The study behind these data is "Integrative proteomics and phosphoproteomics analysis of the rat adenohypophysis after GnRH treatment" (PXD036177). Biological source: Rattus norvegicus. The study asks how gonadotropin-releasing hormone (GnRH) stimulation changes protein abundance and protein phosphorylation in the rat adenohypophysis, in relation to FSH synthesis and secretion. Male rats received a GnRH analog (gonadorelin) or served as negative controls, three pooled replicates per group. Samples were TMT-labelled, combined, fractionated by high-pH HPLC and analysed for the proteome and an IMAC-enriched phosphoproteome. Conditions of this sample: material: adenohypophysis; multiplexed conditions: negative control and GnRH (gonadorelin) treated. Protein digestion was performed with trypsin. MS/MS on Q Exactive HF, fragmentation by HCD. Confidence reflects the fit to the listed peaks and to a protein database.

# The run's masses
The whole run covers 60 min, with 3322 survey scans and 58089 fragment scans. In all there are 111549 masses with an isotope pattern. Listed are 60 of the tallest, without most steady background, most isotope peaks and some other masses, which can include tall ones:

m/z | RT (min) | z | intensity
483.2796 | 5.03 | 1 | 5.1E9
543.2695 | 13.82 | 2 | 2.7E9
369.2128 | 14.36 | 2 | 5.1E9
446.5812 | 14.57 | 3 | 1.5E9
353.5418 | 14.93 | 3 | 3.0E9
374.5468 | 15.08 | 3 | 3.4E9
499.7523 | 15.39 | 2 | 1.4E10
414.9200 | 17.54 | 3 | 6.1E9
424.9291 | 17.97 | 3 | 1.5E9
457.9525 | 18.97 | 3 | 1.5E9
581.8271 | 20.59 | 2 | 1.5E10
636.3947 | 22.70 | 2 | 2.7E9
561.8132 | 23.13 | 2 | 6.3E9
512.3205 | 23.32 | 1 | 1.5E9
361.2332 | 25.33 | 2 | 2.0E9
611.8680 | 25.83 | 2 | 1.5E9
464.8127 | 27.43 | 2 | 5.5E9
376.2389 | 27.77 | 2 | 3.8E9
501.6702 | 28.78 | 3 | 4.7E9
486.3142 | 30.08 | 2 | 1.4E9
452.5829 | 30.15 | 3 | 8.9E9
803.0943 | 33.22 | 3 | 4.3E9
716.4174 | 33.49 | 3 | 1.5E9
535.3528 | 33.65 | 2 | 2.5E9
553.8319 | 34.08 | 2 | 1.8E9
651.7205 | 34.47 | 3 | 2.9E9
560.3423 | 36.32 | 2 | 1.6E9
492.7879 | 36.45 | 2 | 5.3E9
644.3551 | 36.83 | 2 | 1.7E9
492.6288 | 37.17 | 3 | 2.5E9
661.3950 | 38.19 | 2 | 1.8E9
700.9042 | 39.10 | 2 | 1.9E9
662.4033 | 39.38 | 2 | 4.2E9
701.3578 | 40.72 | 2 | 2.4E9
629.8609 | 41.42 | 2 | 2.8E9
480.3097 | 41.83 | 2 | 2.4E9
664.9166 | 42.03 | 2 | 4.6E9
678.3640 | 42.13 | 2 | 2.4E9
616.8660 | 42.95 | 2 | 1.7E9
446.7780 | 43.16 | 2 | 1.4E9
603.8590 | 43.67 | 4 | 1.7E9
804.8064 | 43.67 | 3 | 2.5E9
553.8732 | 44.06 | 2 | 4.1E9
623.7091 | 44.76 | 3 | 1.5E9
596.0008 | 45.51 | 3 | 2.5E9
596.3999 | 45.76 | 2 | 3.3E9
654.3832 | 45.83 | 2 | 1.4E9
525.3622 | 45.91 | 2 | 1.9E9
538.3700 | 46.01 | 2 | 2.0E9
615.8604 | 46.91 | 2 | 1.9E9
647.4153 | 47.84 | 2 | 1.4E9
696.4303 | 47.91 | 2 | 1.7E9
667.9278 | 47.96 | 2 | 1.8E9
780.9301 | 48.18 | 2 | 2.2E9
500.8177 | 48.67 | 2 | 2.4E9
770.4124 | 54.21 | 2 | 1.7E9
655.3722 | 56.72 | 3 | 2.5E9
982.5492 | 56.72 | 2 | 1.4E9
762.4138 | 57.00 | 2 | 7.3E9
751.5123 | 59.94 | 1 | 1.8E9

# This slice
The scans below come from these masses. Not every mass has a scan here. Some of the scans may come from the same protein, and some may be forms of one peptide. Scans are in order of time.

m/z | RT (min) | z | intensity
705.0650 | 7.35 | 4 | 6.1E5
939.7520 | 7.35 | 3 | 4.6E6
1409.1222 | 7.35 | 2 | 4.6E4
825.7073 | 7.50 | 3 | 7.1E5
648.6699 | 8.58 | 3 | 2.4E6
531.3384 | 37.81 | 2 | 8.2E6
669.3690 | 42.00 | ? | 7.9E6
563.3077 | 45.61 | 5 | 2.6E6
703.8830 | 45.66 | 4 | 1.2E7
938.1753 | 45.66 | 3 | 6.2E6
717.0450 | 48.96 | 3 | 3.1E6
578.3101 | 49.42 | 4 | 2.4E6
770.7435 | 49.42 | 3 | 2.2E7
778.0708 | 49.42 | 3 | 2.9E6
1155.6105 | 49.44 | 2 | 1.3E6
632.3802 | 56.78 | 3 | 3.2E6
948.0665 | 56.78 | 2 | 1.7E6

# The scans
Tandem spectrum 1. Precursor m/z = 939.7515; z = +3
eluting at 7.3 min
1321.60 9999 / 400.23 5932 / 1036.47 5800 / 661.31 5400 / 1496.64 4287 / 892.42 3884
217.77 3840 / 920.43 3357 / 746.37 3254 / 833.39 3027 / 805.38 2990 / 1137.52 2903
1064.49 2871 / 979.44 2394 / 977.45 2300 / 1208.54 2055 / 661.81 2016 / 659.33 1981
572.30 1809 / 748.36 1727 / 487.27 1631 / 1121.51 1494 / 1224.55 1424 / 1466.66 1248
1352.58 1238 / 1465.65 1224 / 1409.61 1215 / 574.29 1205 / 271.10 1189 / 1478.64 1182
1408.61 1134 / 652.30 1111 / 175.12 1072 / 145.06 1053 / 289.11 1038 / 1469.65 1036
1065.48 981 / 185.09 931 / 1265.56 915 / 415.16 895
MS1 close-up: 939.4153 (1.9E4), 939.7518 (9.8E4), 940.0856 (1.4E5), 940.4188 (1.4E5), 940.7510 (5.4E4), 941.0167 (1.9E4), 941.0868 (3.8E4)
Best candidate: [TMT6plex]-GGGGNSSSSGSGSGSGSPSTGSSGSSSSPGAR [99%]
From: Aspartate-beta-hydroxylase (Asph, A0ABK0M848)
What each peak is: SG internal 145.06, y1 175.12, SP internal 185.09, NSS-H2O internal 271.10, NSS internal 289.11, y4 400.23, y5 487.27, b5 572.30, y6 574.29, y15-H2O 2+ 652.30, b6 659.33, y7 661.31, b7 746.37, y8 748.36, y9 805.38, b8 833.39, y10 892.42, b9 920.43, b10 977.45, y11 979.44, y12 1036.47, b11 1064.49, b12 1121.51, y13 1137.52, b13 1208.54, y14 1224.55, b14 1265.56, y15 1321.60, b15 1352.58, y16 1408.61, b16 1409.61, y17 1465.65, y17 13C 1466.66, b17-H2O 1478.64, b17 1496.64

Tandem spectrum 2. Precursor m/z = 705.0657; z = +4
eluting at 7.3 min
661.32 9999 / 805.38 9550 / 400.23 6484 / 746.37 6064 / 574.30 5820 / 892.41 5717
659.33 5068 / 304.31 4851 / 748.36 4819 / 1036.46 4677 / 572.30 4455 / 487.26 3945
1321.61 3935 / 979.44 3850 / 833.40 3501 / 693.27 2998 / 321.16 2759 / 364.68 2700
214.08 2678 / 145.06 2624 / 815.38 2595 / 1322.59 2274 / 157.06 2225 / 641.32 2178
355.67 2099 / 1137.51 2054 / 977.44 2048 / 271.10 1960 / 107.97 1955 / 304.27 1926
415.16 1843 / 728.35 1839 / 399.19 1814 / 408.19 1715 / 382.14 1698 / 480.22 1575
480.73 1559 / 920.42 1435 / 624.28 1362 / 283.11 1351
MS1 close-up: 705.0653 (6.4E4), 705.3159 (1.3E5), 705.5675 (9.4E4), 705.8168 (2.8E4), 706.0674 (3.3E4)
The same neutral mass as scan 1, at another charge and at about the same time. Recurring here: scan 1's y7, y8, y9, y10, y11, y12, y13 and y15.
Best candidate: [TMT6plex]-GGGGNSSSSGSGSGSGSPSTGSSGSSSSPGAR [99%]
From: Aspartate-beta-hydroxylase (Asph, A0ABK0M848)
What each peak is: SG internal 145.06, y4 400.23, y5 487.26, b5 572.30, y6 574.30, b6-H2O 641.32, b6 659.33, y7 661.32, b7-H2O 728.35, b7 746.37, y8 748.36, y9 805.38, b8-H2O 815.38, b8 833.40, y10 892.41, b9 920.42, b10 977.44, y11 979.44, y12 1036.46, y13 1137.51, y15 1321.61

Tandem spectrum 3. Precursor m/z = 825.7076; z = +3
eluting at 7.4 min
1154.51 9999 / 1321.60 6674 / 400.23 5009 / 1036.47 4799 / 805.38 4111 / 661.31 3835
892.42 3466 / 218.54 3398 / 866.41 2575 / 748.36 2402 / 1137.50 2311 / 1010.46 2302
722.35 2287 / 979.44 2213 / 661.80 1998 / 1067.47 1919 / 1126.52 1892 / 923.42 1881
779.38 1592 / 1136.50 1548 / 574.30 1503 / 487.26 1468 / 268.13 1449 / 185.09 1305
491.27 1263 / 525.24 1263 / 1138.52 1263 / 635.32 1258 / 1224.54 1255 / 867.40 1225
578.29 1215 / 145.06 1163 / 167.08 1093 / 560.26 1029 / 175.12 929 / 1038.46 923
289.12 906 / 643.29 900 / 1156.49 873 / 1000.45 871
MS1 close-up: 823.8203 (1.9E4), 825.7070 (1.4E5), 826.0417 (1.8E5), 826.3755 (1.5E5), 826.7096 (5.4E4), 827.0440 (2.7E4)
Against scan 1, the neutral mass is about 342.13 Da lighter. Shared peaks include scan 1's y8, y9, y10, y11, y12, y13, y14 and y15. Moved by the same mass: that scan's b8 to 491.27 (b3 here), b9 to 578.29 (b4 here), b10 to 635.32 (b5 here), b11 to 722.35 (b6 here), b12 to 779.38 (b7 here).
Best candidate: [TMT6plex]-SSSSGSGSGSGSPSTGSSGSSSSPGAR [99%]
From: Aspartate-beta-hydroxylase (Asph, A0ABK0M848)
What each peak is: SG internal 145.06, SP-H2O internal 167.08, y1 175.12, SP internal 185.09, SGSG internal 289.12, y4 400.23, y5 487.26, b3 491.27, y13-H2O 2+ 560.26, y6 574.30, b4 578.29, b5 635.32, y15 2+ 661.31, b6 722.35, y8 748.36, b7 779.38, y9 805.38, b8 866.41, y10 892.42, b9 923.42, y11 979.44, b10 1010.46, y12 1036.47, b11 1067.47, a12 1126.52, b12-H2O 1136.50, y13 1137.50, b12 1154.51, y14 1224.54, y15 1321.60

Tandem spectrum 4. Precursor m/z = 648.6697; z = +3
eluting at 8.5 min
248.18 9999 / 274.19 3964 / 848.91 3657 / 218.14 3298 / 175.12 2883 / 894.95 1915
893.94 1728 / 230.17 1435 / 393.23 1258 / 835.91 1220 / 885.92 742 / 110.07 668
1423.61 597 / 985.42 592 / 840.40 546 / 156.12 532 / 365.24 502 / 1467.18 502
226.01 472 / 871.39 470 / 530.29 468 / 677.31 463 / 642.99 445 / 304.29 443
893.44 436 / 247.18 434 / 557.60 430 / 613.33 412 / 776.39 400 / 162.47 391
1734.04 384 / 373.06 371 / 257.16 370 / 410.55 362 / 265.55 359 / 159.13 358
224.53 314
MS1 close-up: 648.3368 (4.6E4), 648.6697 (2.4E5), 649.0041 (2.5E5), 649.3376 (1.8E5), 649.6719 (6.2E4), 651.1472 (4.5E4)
Best candidate: no reliable match

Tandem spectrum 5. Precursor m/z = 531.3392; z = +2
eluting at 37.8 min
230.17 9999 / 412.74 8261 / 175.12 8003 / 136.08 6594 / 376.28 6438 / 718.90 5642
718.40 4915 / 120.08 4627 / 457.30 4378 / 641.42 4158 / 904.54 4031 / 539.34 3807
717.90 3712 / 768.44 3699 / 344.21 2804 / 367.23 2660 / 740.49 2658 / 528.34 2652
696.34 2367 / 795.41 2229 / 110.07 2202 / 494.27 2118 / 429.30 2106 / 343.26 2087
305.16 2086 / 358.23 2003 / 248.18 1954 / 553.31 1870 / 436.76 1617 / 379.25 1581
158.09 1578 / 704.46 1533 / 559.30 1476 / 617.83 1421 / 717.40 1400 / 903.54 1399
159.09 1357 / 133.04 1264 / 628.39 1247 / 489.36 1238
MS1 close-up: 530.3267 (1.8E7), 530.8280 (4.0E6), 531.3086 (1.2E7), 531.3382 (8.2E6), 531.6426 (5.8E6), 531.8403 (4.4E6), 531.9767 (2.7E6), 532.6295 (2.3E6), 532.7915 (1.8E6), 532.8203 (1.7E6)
Best candidate: [TMT6plex]-QVAIVFR [99%]
From: Transcription factor p65 (Rela, Q7TQN4)
What each peak is: immonium F 120.08, y1-NH3 158.09, y1 175.12, cleaved tag 230.17, y2-NH3 305.16, y6-NH3 2+ 344.21, b1 358.23, a2 429.30, b2 457.30, b3 528.34, b4 641.42, b5 740.49

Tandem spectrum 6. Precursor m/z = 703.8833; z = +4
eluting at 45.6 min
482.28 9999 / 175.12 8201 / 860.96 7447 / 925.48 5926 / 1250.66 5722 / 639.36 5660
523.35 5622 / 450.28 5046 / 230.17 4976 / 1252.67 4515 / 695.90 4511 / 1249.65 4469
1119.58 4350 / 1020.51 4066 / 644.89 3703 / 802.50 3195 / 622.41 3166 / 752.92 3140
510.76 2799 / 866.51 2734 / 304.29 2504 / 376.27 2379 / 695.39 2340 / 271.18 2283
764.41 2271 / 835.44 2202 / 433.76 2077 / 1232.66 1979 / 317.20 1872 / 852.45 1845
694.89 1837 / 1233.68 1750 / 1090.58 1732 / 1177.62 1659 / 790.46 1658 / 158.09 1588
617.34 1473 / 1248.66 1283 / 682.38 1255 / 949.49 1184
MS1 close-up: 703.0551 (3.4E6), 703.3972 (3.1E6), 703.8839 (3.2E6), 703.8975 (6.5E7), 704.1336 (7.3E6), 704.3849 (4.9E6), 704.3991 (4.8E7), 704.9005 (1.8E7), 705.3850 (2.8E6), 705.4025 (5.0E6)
Best candidate: [TMT6plex]-EK[TMT6plex]FEGVELNTDEPPM[Oxidation]VFK[TMT6plex] [99%]
From: Ubiquitin carboxyl-terminal hydrolase (Usp14, Q5U2N2)
What each peak is: cleaved tag 230.17, y1 376.27, y5 2+ 433.76, y6-CH4SO 2+ 450.28, y6 2+ 482.28, y2 523.35, y3 622.41, b7 2+ 639.36, b8 2+ 695.90, b9 2+ 752.92, y5-CH4SO 802.50, b11-NH3 2+ 852.45, b11 2+ 860.96, y5 866.51, b12 2+ 925.48

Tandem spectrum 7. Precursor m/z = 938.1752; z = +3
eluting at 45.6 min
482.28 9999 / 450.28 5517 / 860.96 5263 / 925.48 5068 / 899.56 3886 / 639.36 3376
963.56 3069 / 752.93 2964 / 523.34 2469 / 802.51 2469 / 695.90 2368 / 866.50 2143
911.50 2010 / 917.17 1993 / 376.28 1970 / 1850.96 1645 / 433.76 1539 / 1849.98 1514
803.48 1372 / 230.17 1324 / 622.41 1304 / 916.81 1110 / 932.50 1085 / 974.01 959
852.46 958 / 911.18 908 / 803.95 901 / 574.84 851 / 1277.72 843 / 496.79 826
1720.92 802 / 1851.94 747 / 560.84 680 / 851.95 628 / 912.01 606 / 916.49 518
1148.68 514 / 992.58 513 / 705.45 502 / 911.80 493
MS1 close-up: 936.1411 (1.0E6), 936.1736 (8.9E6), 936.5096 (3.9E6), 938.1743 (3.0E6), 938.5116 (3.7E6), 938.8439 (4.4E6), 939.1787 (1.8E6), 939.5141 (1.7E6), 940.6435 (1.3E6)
The same neutral mass as scan 6, in a different charge state and at about the same time. Shared peaks include that scan's b11 2+, b12 2+, y1, y2, y3, y5, y5 2+ and y6 2+.
Best candidate: [TMT6plex]-EK[TMT6plex]FEGVELNTDEPPM[Oxidation]VFK[TMT6plex] [99%]
From: Ubiquitin carboxyl-terminal hydrolase (Usp14, Q5U2N2)
What each peak is: cleaved tag 230.17, y1 376.28, y5 2+ 433.76, y6-CH4SO 2+ 450.28, y6 2+ 482.28, b4 2+ 496.79, y2 523.34, b6 2+ 574.84, y3 622.41, b7 2+ 639.36, b8 2+ 695.90, y4-CH4SO 705.45, b9 2+ 752.93, y5-CH4SO 802.51, b11-H2O 2+ 851.95, b11-NH3 2+ 852.46, b11 2+ 860.96, y5 866.50, y6-CH4SO 899.56, b12 2+ 925.48, precursor-NH3 3+ 932.50, y6 963.56, b13 2+ 974.01, b4 992.58, b6 1148.68, b7 1277.72, b11 1720.92, b12 1849.98

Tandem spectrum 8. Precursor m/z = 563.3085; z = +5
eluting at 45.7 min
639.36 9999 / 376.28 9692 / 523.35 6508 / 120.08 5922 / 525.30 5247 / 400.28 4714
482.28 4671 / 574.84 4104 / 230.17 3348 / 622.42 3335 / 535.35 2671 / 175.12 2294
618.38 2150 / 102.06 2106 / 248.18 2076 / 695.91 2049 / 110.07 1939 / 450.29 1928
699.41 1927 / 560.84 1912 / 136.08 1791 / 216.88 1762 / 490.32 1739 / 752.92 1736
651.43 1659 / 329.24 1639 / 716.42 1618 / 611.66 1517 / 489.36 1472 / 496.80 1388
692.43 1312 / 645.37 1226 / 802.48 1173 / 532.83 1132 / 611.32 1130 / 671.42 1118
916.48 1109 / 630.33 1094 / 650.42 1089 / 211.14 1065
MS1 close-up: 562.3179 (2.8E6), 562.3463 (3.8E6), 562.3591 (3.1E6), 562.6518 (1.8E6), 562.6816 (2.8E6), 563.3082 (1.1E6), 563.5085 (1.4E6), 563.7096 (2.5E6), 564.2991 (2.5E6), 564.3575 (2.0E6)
The same neutral mass as scan 6, in a different charge state and at about the same time. Shared peaks include scan 6's b7 2+, b9 2+, y1, y2, y3 and y6 2+.
Best candidate: [TMT6plex]-EK[TMT6plex]FEGVELNTDEPPM[Oxidation]VFK[TMT6plex] [99%]
From: Ubiquitin carboxyl-terminal hydrolase (Usp14, Q5U2N2)
What each peak is: immonium E 102.06, immonium F 120.08, cleaved tag 230.17, y1 376.28, y6 2+ 482.28, b4 2+ 496.80, y2 523.35, b5 2+ 525.30, b6 2+ 574.84, y3 622.42, b7 2+ 639.36, b9 2+ 752.92, b12-H2O 2+ 916.48

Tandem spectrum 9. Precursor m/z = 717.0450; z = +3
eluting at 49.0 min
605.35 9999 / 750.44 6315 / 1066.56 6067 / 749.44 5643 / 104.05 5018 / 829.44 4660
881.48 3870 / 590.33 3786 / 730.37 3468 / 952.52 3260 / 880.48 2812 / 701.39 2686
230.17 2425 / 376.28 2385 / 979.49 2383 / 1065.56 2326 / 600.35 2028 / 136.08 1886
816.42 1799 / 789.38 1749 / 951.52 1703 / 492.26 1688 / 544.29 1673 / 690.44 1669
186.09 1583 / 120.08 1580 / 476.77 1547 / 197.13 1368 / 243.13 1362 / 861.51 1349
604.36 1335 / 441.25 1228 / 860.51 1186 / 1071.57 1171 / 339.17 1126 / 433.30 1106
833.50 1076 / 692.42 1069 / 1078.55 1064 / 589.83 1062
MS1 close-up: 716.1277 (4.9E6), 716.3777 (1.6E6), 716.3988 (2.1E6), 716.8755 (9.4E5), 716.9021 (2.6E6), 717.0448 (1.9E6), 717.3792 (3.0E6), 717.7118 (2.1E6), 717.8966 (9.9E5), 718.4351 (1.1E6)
Best candidate: [TMT6plex]-AAGDWVLEVYDTPSQLR [99%]
From: Proprotein convertase subtilisin/kexin type 5 (Pcsk5, P41413)
What each peak is: immonium Y 136.08, cleaved tag 230.17, b4 544.29, y5 600.35, y6 701.39, b5 730.37, y7 816.42, b6 829.44, y8 979.49, b8 1071.57, y9 1078.55

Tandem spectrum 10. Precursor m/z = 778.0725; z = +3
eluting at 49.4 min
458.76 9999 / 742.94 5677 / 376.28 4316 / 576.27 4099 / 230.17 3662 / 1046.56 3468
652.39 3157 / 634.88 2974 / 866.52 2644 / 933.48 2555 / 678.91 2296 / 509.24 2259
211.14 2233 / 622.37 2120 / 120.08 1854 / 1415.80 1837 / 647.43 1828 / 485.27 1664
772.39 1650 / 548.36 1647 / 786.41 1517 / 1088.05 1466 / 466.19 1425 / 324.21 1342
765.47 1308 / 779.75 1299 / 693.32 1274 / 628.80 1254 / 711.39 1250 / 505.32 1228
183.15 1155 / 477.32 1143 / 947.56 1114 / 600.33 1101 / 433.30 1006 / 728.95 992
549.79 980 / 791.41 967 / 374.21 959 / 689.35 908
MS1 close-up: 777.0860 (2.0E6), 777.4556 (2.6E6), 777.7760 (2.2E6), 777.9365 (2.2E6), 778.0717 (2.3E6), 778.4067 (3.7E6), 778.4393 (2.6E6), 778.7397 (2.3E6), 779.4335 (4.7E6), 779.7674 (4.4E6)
Best candidate: [TMT6plex]-FEGVELNTDEPPMVFK[TMT6plex] with a sodium ion in place of a proton (+21.982 Da) (unlocalised) [40%]
From: Ubiquitin carboxyl-terminal hydrolase (Usp14, Q5U2N2), if the peptide is right
What each peak is: immonium F 120.08, cleaved tag 230.17, y1 376.28, precursor-NH3 3+ 772.39, b5 791.41, y6 947.56

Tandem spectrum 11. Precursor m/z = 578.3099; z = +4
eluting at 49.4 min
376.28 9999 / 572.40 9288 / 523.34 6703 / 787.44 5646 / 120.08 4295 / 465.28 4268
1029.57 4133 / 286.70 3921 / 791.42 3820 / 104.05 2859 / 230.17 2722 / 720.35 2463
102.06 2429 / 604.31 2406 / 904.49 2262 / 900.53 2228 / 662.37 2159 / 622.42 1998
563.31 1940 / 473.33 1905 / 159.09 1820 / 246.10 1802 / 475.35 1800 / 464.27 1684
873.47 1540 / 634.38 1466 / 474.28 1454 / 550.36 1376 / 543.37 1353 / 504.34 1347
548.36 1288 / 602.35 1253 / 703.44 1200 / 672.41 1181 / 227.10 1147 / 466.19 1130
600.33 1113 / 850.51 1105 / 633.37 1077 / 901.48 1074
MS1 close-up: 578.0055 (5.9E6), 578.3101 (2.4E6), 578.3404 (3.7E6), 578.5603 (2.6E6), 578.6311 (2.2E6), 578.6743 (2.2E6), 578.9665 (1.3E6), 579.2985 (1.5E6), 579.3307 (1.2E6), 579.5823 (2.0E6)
Against scan 7, the neutral mass is about 502.29 Da lighter. Shared peaks include scan 7's y1, y2 and y3.
Best candidate: [TMT6plex]-FEGVELNTDEPPMVFK[TMT6plex] [99%]
From: Ubiquitin carboxyl-terminal hydrolase (Usp14, Q5U2N2)
What each peak is: immonium E 102.06, immonium M 104.05, immonium F 120.08, cleaved tag 230.17, y1 376.28, y2 523.34, b3 563.31, y3 622.42, a4 634.38, b4 662.37, b5 791.42, y5 850.51

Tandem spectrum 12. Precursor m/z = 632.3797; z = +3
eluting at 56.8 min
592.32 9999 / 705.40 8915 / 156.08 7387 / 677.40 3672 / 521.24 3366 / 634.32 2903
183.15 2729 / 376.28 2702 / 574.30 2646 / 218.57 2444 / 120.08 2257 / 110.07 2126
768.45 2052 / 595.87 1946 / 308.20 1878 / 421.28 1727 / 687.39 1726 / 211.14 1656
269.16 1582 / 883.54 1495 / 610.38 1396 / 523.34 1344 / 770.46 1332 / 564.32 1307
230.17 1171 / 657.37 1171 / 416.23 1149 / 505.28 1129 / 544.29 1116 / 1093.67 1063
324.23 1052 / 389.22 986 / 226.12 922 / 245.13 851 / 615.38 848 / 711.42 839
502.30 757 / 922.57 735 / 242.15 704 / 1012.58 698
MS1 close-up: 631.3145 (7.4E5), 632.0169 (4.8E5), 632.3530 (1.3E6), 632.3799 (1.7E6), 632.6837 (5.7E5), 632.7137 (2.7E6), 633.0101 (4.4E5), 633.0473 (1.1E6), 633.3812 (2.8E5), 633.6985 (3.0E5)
Best candidate: [TMT6plex]-TSSSIPPIILLQFLH [99%]
From: Ubiquitin carboxyl-terminal hydrolase (Usp14, Q5U2N2)
What each peak is: immonium H 110.07, immonium F 120.08, y1 156.08, IP-CO internal 183.15, IP internal 211.14, cleaved tag 230.17, LQ internal 242.15, y2 269.16, IPP internal 308.20, PII internal 324.23, LQF internal 389.22, y3 416.23, IPPI internal 421.28, b3 505.28, y4 544.29, a4 564.32, b4-H2O 574.30, b4 592.32, y10 2+ 595.87, y5 657.37, a5 677.40, b5-H2O 687.39, b5 705.40, y6 770.46, y7 883.54, b8 1012.58, y9 1093.67

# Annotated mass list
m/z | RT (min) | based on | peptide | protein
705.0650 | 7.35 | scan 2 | [TMT6plex]-GGGGNSSSSGSGSGSGSPSTGSSGSSSSPGAR | Asph
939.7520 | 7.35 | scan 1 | [TMT6plex]-GGGGNSSSSGSGSGSGSPSTGSSGSSSSPGAR | Asph
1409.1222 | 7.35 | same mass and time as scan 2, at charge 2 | [TMT6plex]-GGGGNSSSSGSGSGSGSPSTGSSGSSSSPGAR | Asph
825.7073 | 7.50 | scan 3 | [TMT6plex]-SSSSGSGSGSGSPSTGSSGSSSSPGAR | Asph
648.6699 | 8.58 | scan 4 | unlabelled | -
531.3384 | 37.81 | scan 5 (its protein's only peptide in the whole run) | [TMT6plex]-QVAIVFR | Rela (rests on one peptide)
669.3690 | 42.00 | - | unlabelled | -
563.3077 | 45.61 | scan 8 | [TMT6plex]-EK[TMT6plex]FEGVELNTDEPPM[Oxidation]VFK[TMT6plex] | Usp14
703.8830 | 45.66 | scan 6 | [TMT6plex]-EK[TMT6plex]FEGVELNTDEPPM[Oxidation]VFK[TMT6plex] | Usp14
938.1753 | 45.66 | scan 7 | [TMT6plex]-EK[TMT6plex]FEGVELNTDEPPM[Oxidation]VFK[TMT6plex] | Usp14
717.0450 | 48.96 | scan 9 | [TMT6plex]-AAGDWVLEVYDTPSQLR | Pcsk5
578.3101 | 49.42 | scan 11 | [TMT6plex]-FEGVELNTDEPPMVFK[TMT6plex] | Usp14
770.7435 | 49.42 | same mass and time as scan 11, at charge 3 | [TMT6plex]-FEGVELNTDEPPMVFK[TMT6plex] | Usp14
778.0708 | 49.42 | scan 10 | [TMT6plex]-FEGVELNTDEPPMVFK[TMT6plex] plus a sodium ion in place of a proton (+21.982 Da), site not determined (only a guess) | Usp14, if the peptide is right
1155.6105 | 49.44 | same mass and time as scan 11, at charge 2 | [TMT6plex]-FEGVELNTDEPPMVFK[TMT6plex] | Usp14
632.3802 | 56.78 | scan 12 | [TMT6plex]-TSSSIPPIILLQFLH | Usp14
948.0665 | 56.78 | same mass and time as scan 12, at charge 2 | [TMT6plex]-TSSSIPPIILLQFLH | Usp14

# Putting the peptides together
- Scans 1, 2 and 3: 2 peptides of Aspartate-beta-hydroxylase (Asph, A0ABK0M848). These scans cover residues 9-40 of its 752 residues.
- Scans 6, 7, 8, 11 and 12: 3 peptides of Ubiquitin carboxyl-terminal hydrolase (Usp14, Q5U2N2). These scans cover residues 13-30 and 166-180 of its 493 residues. Scan 10 may belong here too.